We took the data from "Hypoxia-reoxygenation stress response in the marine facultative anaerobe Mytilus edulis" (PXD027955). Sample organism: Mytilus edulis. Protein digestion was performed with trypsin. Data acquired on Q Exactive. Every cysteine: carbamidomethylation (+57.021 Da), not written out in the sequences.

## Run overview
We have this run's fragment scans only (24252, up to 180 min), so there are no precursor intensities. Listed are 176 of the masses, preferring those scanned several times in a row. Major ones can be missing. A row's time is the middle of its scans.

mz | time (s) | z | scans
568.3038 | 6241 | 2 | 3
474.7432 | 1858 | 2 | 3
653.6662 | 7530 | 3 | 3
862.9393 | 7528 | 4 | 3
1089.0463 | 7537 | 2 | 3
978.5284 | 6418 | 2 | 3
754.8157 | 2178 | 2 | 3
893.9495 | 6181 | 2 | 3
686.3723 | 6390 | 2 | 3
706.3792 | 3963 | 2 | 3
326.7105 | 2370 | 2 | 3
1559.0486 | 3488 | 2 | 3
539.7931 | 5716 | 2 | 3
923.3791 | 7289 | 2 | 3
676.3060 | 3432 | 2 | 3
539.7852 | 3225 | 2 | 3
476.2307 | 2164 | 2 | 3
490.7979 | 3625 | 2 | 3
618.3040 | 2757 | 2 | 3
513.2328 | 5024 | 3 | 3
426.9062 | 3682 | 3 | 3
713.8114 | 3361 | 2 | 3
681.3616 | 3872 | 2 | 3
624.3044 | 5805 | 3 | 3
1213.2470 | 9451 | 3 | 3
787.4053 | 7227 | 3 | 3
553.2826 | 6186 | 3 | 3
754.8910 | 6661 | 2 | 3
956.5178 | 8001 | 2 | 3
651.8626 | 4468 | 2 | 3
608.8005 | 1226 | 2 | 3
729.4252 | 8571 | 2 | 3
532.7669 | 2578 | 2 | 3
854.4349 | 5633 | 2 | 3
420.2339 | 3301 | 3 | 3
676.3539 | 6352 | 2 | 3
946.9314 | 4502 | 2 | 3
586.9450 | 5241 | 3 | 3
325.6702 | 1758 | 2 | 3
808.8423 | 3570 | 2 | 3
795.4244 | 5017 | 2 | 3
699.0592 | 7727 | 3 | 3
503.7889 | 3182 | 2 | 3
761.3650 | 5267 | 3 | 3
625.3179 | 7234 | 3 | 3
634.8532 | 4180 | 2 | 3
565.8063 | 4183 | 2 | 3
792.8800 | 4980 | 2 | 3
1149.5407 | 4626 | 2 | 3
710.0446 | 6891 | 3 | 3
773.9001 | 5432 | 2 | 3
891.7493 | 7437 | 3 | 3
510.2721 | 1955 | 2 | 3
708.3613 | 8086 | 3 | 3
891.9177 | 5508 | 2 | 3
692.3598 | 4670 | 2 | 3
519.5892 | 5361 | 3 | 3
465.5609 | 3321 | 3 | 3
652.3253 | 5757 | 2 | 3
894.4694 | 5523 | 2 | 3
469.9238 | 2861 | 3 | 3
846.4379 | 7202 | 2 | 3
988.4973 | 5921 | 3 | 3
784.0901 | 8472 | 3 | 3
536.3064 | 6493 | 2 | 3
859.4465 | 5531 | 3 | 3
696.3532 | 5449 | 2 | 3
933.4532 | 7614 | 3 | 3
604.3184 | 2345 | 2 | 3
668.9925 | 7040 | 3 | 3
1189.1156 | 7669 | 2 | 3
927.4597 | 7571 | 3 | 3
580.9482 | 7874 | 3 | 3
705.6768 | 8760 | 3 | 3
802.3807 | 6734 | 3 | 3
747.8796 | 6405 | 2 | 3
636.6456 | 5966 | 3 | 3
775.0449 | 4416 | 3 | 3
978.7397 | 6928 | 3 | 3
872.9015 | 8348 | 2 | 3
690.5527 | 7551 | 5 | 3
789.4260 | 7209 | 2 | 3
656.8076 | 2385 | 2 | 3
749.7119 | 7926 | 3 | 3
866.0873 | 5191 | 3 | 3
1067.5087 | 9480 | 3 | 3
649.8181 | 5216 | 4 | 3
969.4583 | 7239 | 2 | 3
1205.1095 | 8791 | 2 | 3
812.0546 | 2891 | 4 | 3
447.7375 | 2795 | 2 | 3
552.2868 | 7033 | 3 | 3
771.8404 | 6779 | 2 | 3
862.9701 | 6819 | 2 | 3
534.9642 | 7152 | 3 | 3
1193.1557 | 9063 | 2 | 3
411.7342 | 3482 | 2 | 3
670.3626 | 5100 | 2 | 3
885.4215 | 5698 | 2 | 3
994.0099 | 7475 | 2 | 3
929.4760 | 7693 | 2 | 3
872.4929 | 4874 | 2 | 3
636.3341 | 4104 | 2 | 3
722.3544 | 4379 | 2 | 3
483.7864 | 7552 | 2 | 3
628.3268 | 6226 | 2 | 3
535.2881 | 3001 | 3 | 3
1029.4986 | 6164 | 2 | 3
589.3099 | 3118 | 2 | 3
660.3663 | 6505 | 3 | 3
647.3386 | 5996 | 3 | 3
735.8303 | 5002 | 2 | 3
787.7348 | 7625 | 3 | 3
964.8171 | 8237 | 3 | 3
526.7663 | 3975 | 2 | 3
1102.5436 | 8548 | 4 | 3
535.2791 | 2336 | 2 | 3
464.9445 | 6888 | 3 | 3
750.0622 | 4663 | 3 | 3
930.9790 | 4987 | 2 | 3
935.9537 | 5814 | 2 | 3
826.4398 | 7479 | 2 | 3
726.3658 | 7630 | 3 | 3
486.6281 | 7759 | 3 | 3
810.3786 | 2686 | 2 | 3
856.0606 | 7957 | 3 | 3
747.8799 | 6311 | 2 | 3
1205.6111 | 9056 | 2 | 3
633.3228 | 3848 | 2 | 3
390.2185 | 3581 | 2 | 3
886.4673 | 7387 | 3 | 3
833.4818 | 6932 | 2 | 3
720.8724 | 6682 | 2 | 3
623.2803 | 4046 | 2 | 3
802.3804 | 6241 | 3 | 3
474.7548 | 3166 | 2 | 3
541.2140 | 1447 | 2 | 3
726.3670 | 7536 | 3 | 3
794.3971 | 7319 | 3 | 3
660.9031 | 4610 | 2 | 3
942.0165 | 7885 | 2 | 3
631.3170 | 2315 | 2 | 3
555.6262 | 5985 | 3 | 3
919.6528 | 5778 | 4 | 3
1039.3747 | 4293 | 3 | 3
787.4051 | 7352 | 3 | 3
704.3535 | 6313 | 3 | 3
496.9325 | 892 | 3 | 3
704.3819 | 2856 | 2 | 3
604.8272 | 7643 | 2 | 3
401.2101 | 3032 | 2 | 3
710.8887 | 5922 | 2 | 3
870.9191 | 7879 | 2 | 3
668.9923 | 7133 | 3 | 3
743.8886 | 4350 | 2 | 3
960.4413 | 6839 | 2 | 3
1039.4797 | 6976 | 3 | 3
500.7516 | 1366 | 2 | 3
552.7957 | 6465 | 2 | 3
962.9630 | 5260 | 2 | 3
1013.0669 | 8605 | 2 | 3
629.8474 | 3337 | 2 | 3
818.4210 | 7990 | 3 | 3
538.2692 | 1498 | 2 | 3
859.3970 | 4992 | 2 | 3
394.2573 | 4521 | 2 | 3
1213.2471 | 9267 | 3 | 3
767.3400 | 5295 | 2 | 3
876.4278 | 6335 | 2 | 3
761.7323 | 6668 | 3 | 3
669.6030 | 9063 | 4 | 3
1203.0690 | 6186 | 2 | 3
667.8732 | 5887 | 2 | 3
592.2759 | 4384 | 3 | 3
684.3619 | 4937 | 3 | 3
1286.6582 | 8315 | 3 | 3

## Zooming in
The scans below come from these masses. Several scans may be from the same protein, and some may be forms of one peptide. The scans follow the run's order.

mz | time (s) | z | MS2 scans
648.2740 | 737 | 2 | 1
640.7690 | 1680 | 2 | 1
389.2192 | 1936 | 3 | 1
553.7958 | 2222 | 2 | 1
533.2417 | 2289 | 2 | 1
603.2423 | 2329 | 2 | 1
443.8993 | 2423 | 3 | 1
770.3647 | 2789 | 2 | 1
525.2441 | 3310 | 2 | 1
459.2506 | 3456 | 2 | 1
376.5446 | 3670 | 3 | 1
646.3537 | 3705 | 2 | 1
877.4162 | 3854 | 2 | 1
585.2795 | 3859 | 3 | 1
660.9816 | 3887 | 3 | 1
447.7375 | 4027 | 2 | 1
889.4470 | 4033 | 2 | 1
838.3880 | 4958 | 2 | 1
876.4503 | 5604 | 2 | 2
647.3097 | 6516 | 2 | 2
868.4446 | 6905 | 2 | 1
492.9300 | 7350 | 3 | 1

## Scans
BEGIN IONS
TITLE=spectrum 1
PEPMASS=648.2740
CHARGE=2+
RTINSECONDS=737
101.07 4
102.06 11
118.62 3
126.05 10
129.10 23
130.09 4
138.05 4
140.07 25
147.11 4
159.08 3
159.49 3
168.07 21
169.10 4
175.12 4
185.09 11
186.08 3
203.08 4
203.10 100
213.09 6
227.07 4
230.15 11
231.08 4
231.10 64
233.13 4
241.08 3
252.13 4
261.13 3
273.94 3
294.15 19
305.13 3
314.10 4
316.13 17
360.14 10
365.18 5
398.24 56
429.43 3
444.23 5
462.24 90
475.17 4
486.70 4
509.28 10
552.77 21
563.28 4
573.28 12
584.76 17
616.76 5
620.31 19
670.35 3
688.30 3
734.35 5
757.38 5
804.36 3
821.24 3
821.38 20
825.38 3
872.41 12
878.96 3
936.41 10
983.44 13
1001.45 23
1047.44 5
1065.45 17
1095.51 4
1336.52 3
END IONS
Ions assigned:
mz,ion
147.11,y1
294.15,y2
365.18,y3
462.24,y4
563.28,y5
620.31,y6
734.35,y7
821.38,y8
936.41,y9
1065.45,y10
231.10,b2
360.14,b3
475.17,b4
129.10,y1-H2O
130.09,y1-NH3
230.15,y2-CH4SO
398.24,y4-CH4SO
444.23,y4-H2O
670.35,y7-CH4SO
757.38,y8-CH4SO
804.36,y8-NH3
872.41,y9-CH4SO
1001.45,y10-CH4SO
1047.44,y10-H2O
213.09,b2-H2O
203.10,a2
159.08,int(GT)
169.10,int(PA)
316.13,int(PAM[Oxidation])
102.06,Imm-E
Plausible peptides:
1. TEEDSNGTPAM[Oxidation]K	firm, 99%

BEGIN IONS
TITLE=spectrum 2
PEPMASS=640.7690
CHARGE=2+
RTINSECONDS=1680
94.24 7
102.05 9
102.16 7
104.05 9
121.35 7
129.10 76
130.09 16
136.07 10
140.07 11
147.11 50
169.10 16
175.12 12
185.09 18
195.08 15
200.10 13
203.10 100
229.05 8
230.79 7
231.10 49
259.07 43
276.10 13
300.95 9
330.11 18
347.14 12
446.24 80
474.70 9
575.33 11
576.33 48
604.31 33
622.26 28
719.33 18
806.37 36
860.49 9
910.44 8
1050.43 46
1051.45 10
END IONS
Compared with scan 1, the neutral mass is about 15.01 Da lighter. The peaks in common include that scan's b2 and y1. Shifted by that mass: scan 1's y7 to 719.33, y8 to 806.37, y10 to 1050.43.
Ions assigned:
mz,ion
147.11,y1
446.24,y4
604.31,y6
719.33,y7
806.37,y8
1050.43,y10
231.10,b2
129.10,y1-H2O
130.09,y1-NH3
203.10,a2
169.10,int(PA)
102.05,Imm-E
104.05,Imm-M
Plausible peptides:
1. TEEDSN[Deamidated]GTPAMK	firm, 99%

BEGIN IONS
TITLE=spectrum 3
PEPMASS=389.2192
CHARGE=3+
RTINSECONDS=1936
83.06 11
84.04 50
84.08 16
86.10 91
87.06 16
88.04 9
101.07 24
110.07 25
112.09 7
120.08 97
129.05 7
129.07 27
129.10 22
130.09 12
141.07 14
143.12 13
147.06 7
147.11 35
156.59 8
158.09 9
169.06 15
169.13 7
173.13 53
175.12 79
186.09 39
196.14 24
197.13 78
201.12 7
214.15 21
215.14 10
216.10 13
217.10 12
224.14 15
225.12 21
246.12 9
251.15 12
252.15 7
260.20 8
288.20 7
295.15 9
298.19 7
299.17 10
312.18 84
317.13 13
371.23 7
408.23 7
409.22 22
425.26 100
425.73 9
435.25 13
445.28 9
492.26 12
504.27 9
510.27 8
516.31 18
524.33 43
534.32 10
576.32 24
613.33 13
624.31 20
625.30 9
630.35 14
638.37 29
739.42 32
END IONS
Ions assigned:
mz,ion
175.12,y1
312.18,y2
156.59,y2++
425.26,y3
524.33,y4
638.37,y5
739.42,y6
299.17,b3
158.09,y1-NH3
295.15,y2-NH3
408.23,y3-NH3
425.73,y7-NH3++
224.14,b2-H2O
225.12,b2-NH3
409.22,b4-H2O
510.27,b5-H2O
624.31,b6-H2O
101.07,a1
214.15,a2
186.09,int(GQ)
216.10,int(TN)
251.15,int(LH)
84.04,Imm-Q-NH3
86.10,Imm-L/I
87.06,Imm-N
110.07,Imm-H
112.09,Imm-R-NH3
Plausible peptides:
1. QLGQTNVLHR	firm, 99%

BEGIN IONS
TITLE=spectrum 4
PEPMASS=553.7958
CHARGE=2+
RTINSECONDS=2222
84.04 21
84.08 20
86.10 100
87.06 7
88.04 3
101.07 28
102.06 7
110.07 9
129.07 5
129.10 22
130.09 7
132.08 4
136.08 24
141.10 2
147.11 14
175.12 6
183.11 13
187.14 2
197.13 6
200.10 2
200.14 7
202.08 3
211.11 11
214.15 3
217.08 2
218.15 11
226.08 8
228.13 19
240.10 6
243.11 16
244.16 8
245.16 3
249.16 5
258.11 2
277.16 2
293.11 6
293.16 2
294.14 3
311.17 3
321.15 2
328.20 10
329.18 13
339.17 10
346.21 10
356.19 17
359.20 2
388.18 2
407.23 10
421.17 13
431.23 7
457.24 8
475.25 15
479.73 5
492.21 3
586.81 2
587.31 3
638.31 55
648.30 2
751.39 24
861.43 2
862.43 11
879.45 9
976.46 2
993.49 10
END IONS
Ions assigned:
mz,ion
147.11,y1
218.15,y2
346.21,y3
475.25,y4
638.31,y5
751.39,y6
879.45,y7
993.49,y8
228.13,b2
356.19,b3
129.10,y1-H2O
130.09,y1-NH3
329.18,y3-NH3
457.24,y4-H2O
861.43,y7-H2O
862.43,y7-NH3
431.23,y7-H2O++
976.46,y8-NH3
211.11,b2-NH3
339.17,b3-NH3
200.14,a2
328.20,a3
200.10,int(QA)
240.10,int(EQ-H2O)
243.11,int(NQ)
249.16,int(IY-CO)
258.11,int(EQ)
277.16,int(IY)
293.11,int(YE)
421.17,int(YEQ)
492.21,int(YEQA)
84.04,Imm-E-H2O
84.08,Imm-K-NH3
86.10,Imm-L/I
87.06,Imm-N
101.07,Imm-Q
102.06,Imm-E
136.08,Imm-Y
Plausible peptides:
1. INQIYEQAK	firm, 99%

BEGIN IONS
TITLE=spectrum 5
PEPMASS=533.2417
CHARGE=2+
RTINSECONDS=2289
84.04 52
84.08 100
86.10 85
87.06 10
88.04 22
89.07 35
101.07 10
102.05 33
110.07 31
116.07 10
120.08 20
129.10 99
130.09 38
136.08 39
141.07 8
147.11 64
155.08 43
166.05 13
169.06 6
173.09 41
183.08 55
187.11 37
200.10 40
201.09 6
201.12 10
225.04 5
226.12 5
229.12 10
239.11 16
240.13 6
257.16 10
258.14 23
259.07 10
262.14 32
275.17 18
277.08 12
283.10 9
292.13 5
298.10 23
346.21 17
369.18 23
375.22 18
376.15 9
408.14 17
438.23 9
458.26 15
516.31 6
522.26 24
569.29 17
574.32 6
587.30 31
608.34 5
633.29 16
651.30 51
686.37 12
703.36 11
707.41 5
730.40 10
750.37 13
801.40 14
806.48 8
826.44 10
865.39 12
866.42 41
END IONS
Ions assigned:
mz,ion
147.11,y1
262.14,y2
375.22,y3
522.26,y4
651.30,y5
750.37,y6
865.39,y7
201.09,b2
129.10,y1-H2O
130.09,y1-NH3
458.26,y4-CH4SO
587.30,y5-CH4SO
633.29,y5-H2O
686.37,y6-CH4SO
801.40,y7-CH4SO
183.08,b2-H2O
298.10,b3-H2O
102.05,a1
173.09,a2
376.15,int(VEM[Oxidation])
84.04,Imm-E-H2O
84.08,Imm-K-NH3
86.10,Imm-L/I
88.04,Imm-D
Plausible peptides:
1. EADVEM[Oxidation]IDK	firm, 99%

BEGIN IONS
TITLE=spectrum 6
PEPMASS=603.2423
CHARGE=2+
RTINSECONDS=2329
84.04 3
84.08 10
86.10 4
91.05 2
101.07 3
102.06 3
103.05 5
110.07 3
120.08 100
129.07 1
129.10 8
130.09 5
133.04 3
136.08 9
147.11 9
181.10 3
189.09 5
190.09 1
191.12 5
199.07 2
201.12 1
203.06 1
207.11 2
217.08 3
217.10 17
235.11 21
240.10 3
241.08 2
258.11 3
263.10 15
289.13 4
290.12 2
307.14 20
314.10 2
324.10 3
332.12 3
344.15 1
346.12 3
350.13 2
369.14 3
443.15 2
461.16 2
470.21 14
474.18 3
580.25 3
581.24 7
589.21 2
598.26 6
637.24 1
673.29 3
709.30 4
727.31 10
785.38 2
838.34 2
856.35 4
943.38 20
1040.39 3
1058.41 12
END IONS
Ions assigned:
mz,ion
147.11,y1
307.14,y2
470.21,y3
598.26,y4
727.31,y5
856.35,y6
943.38,y7
1058.41,y8
263.10,b2
350.13,b3
129.10,y1-H2O
130.09,y1-NH3
289.13,y2-H2O
290.12,y2-NH3
580.25,y4-H2O
581.24,y4-NH3
709.30,y5-H2O
838.34,y6-H2O
1040.39,y8-H2O
332.12,b3-H2O
235.11,a2
189.09,int(SE-CO)
199.07,int(SE-H2O)
203.06,int(DS)
217.08,int(SE)
240.10,int(EQ-H2O)
258.11,int(EQ)
324.10,int(YC)
346.12,int(SEE)
474.18,int(SEEQ)
84.04,Imm-E-H2O
84.08,Imm-K-NH3
101.07,Imm-Q
102.06,Imm-E
120.08,Imm-F
133.04,Imm-C(cam)
136.08,Imm-Y
Plausible peptides:
1. FDSEEQYCK	firm, 99%

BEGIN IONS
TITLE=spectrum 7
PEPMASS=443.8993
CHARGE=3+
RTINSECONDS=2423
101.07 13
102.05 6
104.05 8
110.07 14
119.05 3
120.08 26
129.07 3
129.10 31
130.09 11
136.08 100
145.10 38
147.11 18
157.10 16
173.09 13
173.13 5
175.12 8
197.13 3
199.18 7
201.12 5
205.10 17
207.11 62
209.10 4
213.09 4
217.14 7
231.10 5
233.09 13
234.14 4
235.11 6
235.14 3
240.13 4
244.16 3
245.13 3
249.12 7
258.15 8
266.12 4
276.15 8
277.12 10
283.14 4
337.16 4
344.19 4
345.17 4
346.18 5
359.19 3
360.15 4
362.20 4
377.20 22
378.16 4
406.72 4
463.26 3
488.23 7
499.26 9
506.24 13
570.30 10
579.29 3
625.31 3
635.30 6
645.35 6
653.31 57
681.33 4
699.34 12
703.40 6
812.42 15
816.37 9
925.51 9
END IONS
Ions assigned:
mz,ion
147.11,y1
234.14,y2
362.20,y3
499.26,y4
570.30,y5
699.34,y6
812.42,y7
406.72,y7++
925.51,y8
463.26,y8++
173.09,b2
129.10,y1-H2O
130.09,y1-NH3
344.19,y3-H2O
345.17,y3-NH3
681.33,y6-H2O
145.10,a2
337.16,int(AHQ)
346.18,int(TML)
101.07,Imm-Q
102.05,Imm-E
104.05,Imm-M
110.07,Imm-H
Plausible peptides:
1. TATMLLEAHQSK	firm, 99%

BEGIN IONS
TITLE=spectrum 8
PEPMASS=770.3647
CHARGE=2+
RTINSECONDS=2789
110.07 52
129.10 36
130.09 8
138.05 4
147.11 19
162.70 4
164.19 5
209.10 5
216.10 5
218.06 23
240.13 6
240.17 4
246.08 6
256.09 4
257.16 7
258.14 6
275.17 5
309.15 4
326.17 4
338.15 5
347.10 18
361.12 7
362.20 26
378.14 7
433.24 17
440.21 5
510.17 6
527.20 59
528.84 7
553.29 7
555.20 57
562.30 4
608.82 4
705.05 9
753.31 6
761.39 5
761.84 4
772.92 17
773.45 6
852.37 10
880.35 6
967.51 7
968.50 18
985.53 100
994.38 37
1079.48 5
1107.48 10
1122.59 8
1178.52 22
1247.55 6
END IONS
Ions assigned:
mz,ion
147.11,y1
275.17,y2
362.20,y3
433.24,y4
773.45,y7
985.53,y9
1122.59,y10
218.06,b2
347.10,b3
555.20,b5
880.35,b8
1107.48,b10
1178.52,b11
129.10,y1-H2O
130.09,y1-NH3
257.16,y2-H2O
258.14,y2-NH3
967.51,y9-H2O
968.50,y9-NH3
1247.55,b12-H2O
527.20,a5
209.10,int(AH)
216.10,int(SQ)
338.15,int(EAH)
361.12,int(CEA)
440.21,int(PDLN)
553.29,int(PDLNL)
110.07,Imm-H
Plausible peptides:
1. GCEAHPDLNLASQK	firm, 99%

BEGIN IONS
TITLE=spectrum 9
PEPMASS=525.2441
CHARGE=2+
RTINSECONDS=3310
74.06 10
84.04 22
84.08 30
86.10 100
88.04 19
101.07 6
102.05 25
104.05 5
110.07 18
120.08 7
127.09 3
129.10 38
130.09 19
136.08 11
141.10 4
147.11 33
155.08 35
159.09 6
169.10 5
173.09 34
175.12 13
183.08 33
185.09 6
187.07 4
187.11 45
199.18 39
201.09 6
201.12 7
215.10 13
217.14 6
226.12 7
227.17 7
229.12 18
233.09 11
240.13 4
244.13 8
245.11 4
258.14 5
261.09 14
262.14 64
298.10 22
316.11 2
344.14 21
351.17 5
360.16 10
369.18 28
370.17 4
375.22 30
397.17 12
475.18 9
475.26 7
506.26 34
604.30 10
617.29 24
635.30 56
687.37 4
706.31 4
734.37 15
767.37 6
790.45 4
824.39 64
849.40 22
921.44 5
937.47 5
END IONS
Against scan 5, this peptide measures about 16.00 Da lighter. Shared peaks include scan 5's b2, y1, y2 and y3. Moved by the same mass: scan 5's y4 to 506.26, y5 to 635.30, y6 to 734.37, y7 to 849.40.
Ions assigned:
mz,ion
147.11,y1
262.14,y2
375.22,y3
506.26,y4
635.30,y5
734.37,y6
849.40,y7
201.09,b2
316.11,b3
129.10,y1-H2O
130.09,y1-NH3
244.13,y2-H2O
245.11,y2-NH3
617.29,y5-H2O
183.08,b2-H2O
298.10,b3-H2O
397.17,b4-H2O
102.05,a1
173.09,a2
187.07,int(AD)
187.11,int(DV-CO)
201.12,int(VE-CO)
215.10,int(DV)
229.12,int(VE)
233.09,int(EM-CO)
261.09,int(EM)
344.14,int(DVE)
360.16,int(VEM)
475.18,int(DVEM)
84.04,Imm-E-H2O
84.08,Imm-K-NH3
86.10,Imm-L/I
88.04,Imm-D
104.05,Imm-M
Plausible peptides:
1. EADVEMIDK	firm, 99%

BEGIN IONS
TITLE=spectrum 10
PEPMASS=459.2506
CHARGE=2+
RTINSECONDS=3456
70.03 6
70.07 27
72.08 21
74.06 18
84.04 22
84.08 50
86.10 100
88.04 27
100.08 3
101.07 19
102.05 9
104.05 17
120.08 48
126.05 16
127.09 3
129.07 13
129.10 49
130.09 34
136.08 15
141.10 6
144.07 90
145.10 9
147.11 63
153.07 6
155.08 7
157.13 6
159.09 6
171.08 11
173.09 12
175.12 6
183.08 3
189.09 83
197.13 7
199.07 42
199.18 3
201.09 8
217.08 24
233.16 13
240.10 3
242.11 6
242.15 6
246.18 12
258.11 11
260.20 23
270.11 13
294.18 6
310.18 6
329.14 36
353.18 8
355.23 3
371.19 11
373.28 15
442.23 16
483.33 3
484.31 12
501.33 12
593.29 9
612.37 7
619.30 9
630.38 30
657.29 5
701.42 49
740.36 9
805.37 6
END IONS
Ions assigned:
mz,ion
147.11,y1
260.20,y2
373.28,y3
501.33,y4
630.38,y5
701.42,y6
217.08,b2
129.10,y1-H2O
130.09,y1-NH3
483.33,y4-H2O
484.31,y4-NH3
612.37,y5-H2O
199.07,b2-H2O
270.11,b3-H2O
88.04,a1
189.09,a2
145.10,int(TA-CO)
155.08,int(TA-H2O)
173.09,int(TA)
183.08,int(AE-H2O)
201.09,int(AE)
240.10,int(EQ-H2O)
242.15,int(QL)
258.11,int(EQ)
329.14,int(AEQ)
353.18,int(EQL-H2O)
355.23,int(QLL)
371.19,int(EQL)
442.23,int(AEQL)
74.06,Imm-T
84.04,Imm-E-H2O
84.08,Imm-K-NH3
86.10,Imm-L/I
101.07,Imm-Q
102.05,Imm-E
Plausible peptides:
1. DTAEQLLK	firm, 99%

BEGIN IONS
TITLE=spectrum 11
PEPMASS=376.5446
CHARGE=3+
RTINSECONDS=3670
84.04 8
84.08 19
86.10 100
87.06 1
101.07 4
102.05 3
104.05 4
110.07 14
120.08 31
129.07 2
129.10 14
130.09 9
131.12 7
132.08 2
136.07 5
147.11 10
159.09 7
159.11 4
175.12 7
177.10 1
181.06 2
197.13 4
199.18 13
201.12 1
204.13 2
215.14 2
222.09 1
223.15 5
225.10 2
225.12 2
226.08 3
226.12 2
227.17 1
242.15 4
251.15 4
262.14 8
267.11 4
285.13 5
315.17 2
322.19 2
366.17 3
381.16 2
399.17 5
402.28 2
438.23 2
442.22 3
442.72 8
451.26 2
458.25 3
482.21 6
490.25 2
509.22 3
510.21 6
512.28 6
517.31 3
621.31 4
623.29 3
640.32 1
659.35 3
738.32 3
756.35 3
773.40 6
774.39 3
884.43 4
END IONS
Ions assigned:
mz,ion
147.11,y1
262.14,y2
512.28,y4
659.35,y5
773.40,y6
227.17,b2
129.10,y1-H2O
130.09,y1-NH3
884.43,y7-NH3
442.22,y7-H2O++
442.72,y7-NH3++
451.26,b4-H2O
199.18,a2
223.15,int(HI-CO)
242.15,int(LQ)
251.15,int(HI)
285.13,int(FH)
366.17,int(HID)
399.17,int(NFH)
84.04,Imm-Q-NH3
84.08,Imm-K-NH3
86.10,Imm-L/I
87.06,Imm-N
101.07,Imm-Q
110.07,Imm-H
120.08,Imm-F
Plausible peptides:
1. LLQNFHIDK	firm, 99%

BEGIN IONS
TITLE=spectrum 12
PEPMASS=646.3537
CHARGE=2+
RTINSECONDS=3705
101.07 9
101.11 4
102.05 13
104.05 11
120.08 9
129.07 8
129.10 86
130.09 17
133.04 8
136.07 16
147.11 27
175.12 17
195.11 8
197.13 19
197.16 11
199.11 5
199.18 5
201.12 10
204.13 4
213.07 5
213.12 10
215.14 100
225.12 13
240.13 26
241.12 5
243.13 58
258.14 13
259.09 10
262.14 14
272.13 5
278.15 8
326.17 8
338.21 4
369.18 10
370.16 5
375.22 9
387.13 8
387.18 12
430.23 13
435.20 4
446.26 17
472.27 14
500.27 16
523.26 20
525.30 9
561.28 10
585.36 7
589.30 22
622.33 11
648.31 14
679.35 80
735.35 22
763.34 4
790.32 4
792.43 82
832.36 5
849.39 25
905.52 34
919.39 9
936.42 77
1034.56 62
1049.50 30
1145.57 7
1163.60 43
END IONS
Ions assigned:
mz,ion
175.12,y1
523.26,y4
622.33,y5
679.35,y6
792.43,y7
905.52,y8
1034.56,y9
1163.60,y10
258.14,b2
387.18,b3
500.27,b4
272.13,y2-NH3
435.20,y3-NH3
240.13,b2-H2O
241.12,b2-NH3
369.18,b3-H2O
370.16,b3-NH3
101.11,a1
472.27,a4
102.05,Imm-E
136.07,Imm-Y
Plausible peptides:
1. KEEILGVAYNR	firm, 99%

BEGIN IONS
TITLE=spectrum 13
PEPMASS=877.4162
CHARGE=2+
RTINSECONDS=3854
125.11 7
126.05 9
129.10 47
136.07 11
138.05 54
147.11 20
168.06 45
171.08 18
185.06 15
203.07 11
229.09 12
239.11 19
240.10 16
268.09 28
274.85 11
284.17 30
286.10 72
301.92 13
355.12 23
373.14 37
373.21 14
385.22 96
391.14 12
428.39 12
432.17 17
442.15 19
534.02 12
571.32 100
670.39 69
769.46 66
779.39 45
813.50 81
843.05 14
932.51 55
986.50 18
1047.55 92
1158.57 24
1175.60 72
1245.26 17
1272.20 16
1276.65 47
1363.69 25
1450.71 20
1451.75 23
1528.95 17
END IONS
Ions assigned:
mz,ion
147.11,y1
284.17,y2
385.22,y3
571.32,y5
670.39,y6
769.46,y7
932.51,y8
1047.55,y9
1175.60,y10
1276.65,y11
1363.69,y12
1450.71,y13
203.07,b2
391.14,b4
129.10,y1-H2O
1158.57,y10-NH3
185.06,b2-H2O
286.10,b3-H2O
373.14,b4-H2O
239.11,int(TH)
136.07,Imm-Y
Plausible peptides:
1. DSTSSTQDYVVSVTHK	firm, 99%

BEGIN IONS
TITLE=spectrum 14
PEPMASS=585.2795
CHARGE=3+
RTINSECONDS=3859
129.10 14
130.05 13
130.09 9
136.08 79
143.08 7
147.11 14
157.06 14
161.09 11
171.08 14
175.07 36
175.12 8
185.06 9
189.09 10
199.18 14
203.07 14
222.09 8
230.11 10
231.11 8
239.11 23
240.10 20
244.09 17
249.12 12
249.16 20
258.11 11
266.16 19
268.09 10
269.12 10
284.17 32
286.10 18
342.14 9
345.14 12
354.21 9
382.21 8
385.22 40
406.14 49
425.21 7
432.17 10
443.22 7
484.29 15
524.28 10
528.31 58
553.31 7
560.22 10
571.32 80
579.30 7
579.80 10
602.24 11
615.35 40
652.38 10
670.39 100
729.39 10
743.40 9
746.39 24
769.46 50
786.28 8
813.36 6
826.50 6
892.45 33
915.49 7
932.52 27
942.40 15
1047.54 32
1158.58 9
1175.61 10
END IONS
Same neutral mass as scan 13, in a different charge state and at about the same time. The peaks in common include scan 13's y2, y3, y5, y6, y7, y8, y9 and y10.
Ions assigned:
mz,ion
147.11,y1
284.17,y2
385.22,y3
484.29,y4
571.32,y5
670.39,y6
769.46,y7
932.52,y8
1047.54,y9
1175.61,y10
203.07,b2
129.10,y1-H2O
130.09,y1-NH3
266.16,y2-H2O
553.31,y5-H2O
652.38,y6-H2O
915.49,y8-NH3
1158.58,y10-NH3
579.30,y10-H2O++
579.80,y10-NH3++
185.06,b2-H2O
286.10,b3-H2O
175.07,a2
161.09,int(ST-CO)
171.08,int(ST-H2O)
189.09,int(ST)
230.11,int(TQ)
239.11,int(TH)
244.09,int(QD)
345.14,int(TQD)
425.21,int(SVTH)
432.17,int(STQD)
136.08,Imm-Y
Plausible peptides:
1. DSTSSTQDYVVSVTHK	firm, 99%

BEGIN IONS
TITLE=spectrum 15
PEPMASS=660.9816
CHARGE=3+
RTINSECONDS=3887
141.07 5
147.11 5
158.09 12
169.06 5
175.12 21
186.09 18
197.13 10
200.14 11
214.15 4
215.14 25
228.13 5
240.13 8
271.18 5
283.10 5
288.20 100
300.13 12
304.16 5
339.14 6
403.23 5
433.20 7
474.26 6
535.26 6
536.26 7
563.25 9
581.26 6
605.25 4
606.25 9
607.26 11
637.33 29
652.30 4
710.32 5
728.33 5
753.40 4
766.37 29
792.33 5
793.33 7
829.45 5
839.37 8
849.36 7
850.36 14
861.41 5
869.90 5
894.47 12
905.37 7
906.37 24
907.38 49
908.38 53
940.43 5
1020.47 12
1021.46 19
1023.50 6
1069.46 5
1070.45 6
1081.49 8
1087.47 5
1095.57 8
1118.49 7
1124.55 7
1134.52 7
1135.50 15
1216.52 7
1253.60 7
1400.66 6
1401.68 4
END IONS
Ions assigned:
mz,ion
175.12,y1
288.20,y2
403.23,y3
474.26,y4
637.33,y5
766.37,y6
894.47,y7
1023.50,y8
1124.55,y9
1253.60,y10
1400.66,y11
869.90,y14++
581.26,b5
728.33,b6
1087.47,b9
158.09,y1-NH3
271.18,y2-NH3
563.25,b5-H2O
710.32,b6-H2O
839.37,b7-H2O
1069.46,b9-H2O
1070.45,b9-NH3
215.14,a2
339.14,int(SNH)
Plausible peptides:
1. ELSNHFETEKEYADIR	firm, 99%

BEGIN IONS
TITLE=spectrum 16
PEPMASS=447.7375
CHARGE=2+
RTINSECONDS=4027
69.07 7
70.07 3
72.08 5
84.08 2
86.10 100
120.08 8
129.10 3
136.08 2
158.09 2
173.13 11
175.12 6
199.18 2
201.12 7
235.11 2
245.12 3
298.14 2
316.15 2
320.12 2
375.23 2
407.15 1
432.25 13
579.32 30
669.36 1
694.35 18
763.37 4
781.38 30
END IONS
Ions assigned:
mz,ion
175.12,y1
375.23,y3
432.25,y4
579.32,y5
694.35,y6
781.38,y7
201.12,b2
316.15,b3
158.09,y1-NH3
245.12,y2-NH3
763.37,y7-H2O
298.14,b3-H2O
173.13,a2
320.12,int(DFG)
407.15,int(SDFG)
86.10,Imm-L/I
120.08,Imm-F
Plausible peptides:
1. ISDFGLSR	firm, 99%

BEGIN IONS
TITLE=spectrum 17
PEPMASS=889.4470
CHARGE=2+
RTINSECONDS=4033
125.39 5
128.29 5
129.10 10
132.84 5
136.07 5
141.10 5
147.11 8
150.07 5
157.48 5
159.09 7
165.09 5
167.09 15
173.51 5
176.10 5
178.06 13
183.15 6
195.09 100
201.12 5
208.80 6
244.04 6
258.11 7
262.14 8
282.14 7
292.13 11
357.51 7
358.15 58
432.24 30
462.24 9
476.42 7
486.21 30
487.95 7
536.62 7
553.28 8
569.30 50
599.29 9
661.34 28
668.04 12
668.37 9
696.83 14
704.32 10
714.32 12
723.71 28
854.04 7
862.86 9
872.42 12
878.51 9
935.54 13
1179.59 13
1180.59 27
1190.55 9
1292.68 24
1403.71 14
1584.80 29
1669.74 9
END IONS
Ions assigned:
mz,ion
147.11,y1
262.14,y2
432.24,y4
569.30,y5
668.37,y6
878.51,y8
935.54,y9
1179.59,y11
1292.68,y12
195.09,b2
358.15,b3
486.21,b4
599.29,b5
714.32,b6
129.10,y1-H2O
1403.71,y13-NH3
167.09,a2
292.13,int(YQ)
136.07,Imm-Y
Plausible peptides:
1. GHYQIDEGPIVHGLDK	firm, 99%

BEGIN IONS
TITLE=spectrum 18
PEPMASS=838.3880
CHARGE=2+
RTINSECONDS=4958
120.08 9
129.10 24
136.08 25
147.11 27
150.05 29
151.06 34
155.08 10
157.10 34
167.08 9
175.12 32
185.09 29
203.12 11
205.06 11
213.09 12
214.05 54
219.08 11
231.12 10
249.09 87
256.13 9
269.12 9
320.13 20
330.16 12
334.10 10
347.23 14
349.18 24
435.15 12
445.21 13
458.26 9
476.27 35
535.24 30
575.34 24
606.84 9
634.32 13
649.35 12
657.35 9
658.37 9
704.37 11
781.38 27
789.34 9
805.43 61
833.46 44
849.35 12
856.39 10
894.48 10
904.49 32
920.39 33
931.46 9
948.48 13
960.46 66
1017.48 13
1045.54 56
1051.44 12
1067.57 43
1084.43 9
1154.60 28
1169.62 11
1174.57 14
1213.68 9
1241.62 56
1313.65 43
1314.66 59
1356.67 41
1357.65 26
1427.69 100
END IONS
Ions assigned:
mz,ion
147.11,y1
347.23,y3
476.27,y4
575.34,y5
704.37,y6
805.43,y7
904.49,y8
1067.57,y9
1154.60,y10
1241.62,y11
1427.69,y13
249.09,b2
320.13,b3
435.15,b4
129.10,y1-H2O
458.26,y4-H2O
185.09,b2-CH4SO
256.13,b3-CH4SO
330.16,int(VTE)
334.10,int(M[Oxidation]AD)
136.08,Imm-Y
Plausible peptides:
1. TM[Oxidation]ADSSYVTEVESIK	firm, 99%

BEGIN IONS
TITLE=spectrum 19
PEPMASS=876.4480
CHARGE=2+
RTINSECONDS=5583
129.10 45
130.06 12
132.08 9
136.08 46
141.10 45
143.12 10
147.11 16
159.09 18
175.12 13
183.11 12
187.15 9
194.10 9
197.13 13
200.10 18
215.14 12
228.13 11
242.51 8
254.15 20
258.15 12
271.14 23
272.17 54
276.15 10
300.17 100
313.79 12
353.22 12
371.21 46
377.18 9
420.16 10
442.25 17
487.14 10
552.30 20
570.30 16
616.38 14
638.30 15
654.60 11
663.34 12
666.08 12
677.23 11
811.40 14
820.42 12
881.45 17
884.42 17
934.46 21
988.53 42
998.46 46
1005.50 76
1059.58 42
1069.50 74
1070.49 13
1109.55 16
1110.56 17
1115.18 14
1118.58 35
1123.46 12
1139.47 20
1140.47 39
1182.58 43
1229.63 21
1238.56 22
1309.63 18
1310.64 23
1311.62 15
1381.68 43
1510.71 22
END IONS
Ions assigned:
mz,ion
147.11,y1
276.15,y2
552.30,y4
884.42,y7
998.46,y8
1069.50,y9
1182.58,y10
1310.64,y11
1381.68,y12
300.17,b2
371.21,b3
442.25,b4
570.30,b5
129.10,y1-H2O
258.15,y2-H2O
663.34,y5-NH3
820.42,y7-CH4SO
934.46,y8-CH4SO
1005.50,y9-CH4SO
1118.58,y10-CH4SO
811.40,y14-NH3++
272.17,a2
200.10,int(AQ)
271.14,int(AAQ)
136.08,Imm-Y
159.09,Imm-W
Plausible peptides:
1. LWAAQIANGM[Oxidation]QYLEK	good, 90%

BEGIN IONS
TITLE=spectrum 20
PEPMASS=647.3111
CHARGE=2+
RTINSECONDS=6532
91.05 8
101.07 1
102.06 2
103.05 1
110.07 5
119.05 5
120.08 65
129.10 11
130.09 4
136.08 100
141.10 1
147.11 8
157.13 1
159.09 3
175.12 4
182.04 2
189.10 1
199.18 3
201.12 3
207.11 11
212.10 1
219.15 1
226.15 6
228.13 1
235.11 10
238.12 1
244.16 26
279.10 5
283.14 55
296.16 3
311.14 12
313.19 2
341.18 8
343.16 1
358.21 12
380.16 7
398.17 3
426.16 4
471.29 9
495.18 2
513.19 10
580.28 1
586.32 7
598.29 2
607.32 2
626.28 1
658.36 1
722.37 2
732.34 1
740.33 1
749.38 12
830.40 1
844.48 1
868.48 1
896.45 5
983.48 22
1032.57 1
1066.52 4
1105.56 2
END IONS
Ions assigned:
mz,ion
147.11,y1
244.16,y2
358.21,y3
471.29,y4
586.32,y5
749.38,y6
896.45,y7
983.48,y8
311.14,b2
398.17,b3
129.10,y1-H2O
130.09,y1-NH3
226.15,y2-H2O
341.18,y3-NH3
380.16,b3-H2O
283.14,a2
207.11,int(FS-CO)
212.10,int(NP)
228.13,int(LN)
235.11,int(FS)
279.10,int(YD)
343.16,int(DLN)
426.16,int(FYD)
513.19,int(SFYD)
120.08,Imm-F
136.08,Imm-Y
Plausible peptides:
1. YFSFYDLNPK	firm, 99%

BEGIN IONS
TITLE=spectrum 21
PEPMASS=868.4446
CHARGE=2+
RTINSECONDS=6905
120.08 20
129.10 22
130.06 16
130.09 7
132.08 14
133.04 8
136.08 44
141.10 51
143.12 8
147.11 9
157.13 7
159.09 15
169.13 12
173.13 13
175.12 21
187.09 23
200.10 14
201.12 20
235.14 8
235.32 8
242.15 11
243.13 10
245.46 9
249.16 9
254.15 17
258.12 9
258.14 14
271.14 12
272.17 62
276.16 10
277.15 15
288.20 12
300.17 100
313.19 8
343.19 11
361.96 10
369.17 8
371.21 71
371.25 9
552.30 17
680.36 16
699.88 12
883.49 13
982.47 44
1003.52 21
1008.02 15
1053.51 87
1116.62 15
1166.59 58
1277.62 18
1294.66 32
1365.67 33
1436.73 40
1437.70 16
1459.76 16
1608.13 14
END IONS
Against scan 19, the neutral mass is about 16.01 Da lighter. The peaks in common include that scan's b2, b3, y1, y2 and y4. Shifted by that mass: that scan's y8 to 982.47, y9 to 1053.51, y10 to 1166.59, y11 to 1294.66, y12 to 1365.67.
Ions assigned:
mz,ion
147.11,y1
276.16,y2
552.30,y4
680.36,y5
982.47,y8
1053.51,y9
1166.59,y10
1294.66,y11
1365.67,y12
1436.73,y13
300.17,b2
371.21,b3
129.10,y1-H2O
130.09,y1-NH3
258.14,y2-H2O
1277.62,y11-NH3
272.17,a2
200.10,int(AQ)
242.15,int(QI)
243.13,int(LE)
249.16,int(YL-CO)
271.14,int(AAQ)
277.15,int(YL)
313.19,int(AQI)
136.08,Imm-Y
159.09,Imm-W
Plausible peptides:
1. LWAAQIANGMQYLEK	firm, 99%

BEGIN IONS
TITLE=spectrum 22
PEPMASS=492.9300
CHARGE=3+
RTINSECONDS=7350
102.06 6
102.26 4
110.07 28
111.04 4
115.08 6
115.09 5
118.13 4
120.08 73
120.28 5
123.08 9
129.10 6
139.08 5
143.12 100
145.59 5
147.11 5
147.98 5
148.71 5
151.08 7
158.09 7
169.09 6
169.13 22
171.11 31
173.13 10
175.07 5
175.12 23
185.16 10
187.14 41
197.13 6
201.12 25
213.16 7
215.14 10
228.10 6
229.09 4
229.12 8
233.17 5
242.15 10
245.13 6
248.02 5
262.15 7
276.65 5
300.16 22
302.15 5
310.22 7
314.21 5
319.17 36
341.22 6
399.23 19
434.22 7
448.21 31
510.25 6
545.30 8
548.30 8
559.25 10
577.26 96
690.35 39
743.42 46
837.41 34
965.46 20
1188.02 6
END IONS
Ions assigned:
mz,ion
175.12,y1
262.15,y2
319.17,y3
448.21,y4
577.26,y5
690.35,y6
837.41,y7
171.11,b2
300.16,b3
399.23,b4
158.09,y1-NH3
245.13,y2-NH3
302.15,y3-NH3
559.25,y5-H2O
143.12,a2
185.16,int(VI-CO)
201.12,int(EV-CO)
213.16,int(VI)
229.12,int(EV)
242.15,int(IQ)
341.22,int(VIQ)
102.06,Imm-E
120.08,Imm-F
Plausible peptides:
1. GIEVIQFIEEGSR	firm, 99%

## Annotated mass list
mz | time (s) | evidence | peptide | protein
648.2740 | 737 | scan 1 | TEEDSNGTPAM[Oxidation]K | FERMT2 (A0A8S3PYD6)
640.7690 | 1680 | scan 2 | TEEDSN[Deamidated]GTPAMK | FERMT2 (A0A8S3PYD6)
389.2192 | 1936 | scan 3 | QLGQTNVLHR | Tyrosine-protein kinase (A0A8S3SQZ9)
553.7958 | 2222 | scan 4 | INQIYEQAK | FERMT2 (A0A8S3PYD6)
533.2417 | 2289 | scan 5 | EADVEM[Oxidation]IDK | Tyrosine-protein kinase (A0A8S3SQZ9)
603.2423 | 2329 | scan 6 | FDSEEQYCK | FERMT2 (A0A8S3PYD6)
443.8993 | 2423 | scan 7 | TATMLLEAHQSK | Tyrosine-protein kinase (A0A8S3SQZ9)
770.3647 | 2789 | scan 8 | GCEAHPDLNLASQK | FERMT2 (A0A8S3PYD6)
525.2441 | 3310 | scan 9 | EADVEMIDK | Tyrosine-protein kinase (A0A8S3SQZ9)
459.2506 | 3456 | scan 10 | DTAEQLLK | Tyrosine-protein kinase (A0A8S3SQZ9)
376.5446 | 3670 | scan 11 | LLQNFHIDK | Tyrosine-protein kinase (A0A8S3SQZ9)
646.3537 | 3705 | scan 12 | KEEILGVAYNR | FERMT2 (A0A8S3PYD6)
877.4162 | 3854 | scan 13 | DSTSSTQDYVVSVTHK | Tyrosine-protein kinase (A0A8S3SQZ9)
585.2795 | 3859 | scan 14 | DSTSSTQDYVVSVTHK | Tyrosine-protein kinase (A0A8S3SQZ9)
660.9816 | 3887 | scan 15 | ELSNHFETEKEYADIR | Tyrosine-protein kinase (A0A8S3SQZ9)
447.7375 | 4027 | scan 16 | ISDFGLSR | Tyrosine-protein kinase (A0A8S3SQZ9)
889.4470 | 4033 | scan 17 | GHYQIDEGPIVHGLDK | Tyrosine-protein kinase (A0A8S3SQZ9)
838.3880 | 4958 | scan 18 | TM[Oxidation]ADSSYVTEVESIK | FERMT2 (A0A8S3PYD6)
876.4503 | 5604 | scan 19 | LWAAQIANGM[Oxidation]QYLEK | Tyrosine-protein kinase (A0A8S3SQZ9)
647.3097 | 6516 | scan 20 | YFSFYDLNPK | FERMT2 (A0A8S3PYD6)
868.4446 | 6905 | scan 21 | LWAAQIANGMQYLEK | Tyrosine-protein kinase (A0A8S3SQZ9)
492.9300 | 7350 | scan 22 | GIEVIQFIEEGSR | Tyrosine-protein kinase (A0A8S3SQZ9)

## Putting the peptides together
- Scans 1, 2, 4, 6, 8, 12, 18 and 20: 7 peptides of FERMT2 (MEDL_4522, A0A8S3PYD6). These scans cover residues 291-300, 306-314, 429-440, 445-458, 478-486, 499-513 and 575-585 of its 672 residues.
- Scans 3, 5, 7, 9, 10, 11, 13, 14, 15, 16, 17, 19, 21 and 22: 11 peptides of Tyrosine-protein kinase (MEDL_33997, A0A8S3SQZ9). These scans cover residues 25-33, 59-66, 82-97, 111-126, 157-166, 218-226, 339-350, 631-645, 668-675, 736-748 and 779-794 of its 809 residues.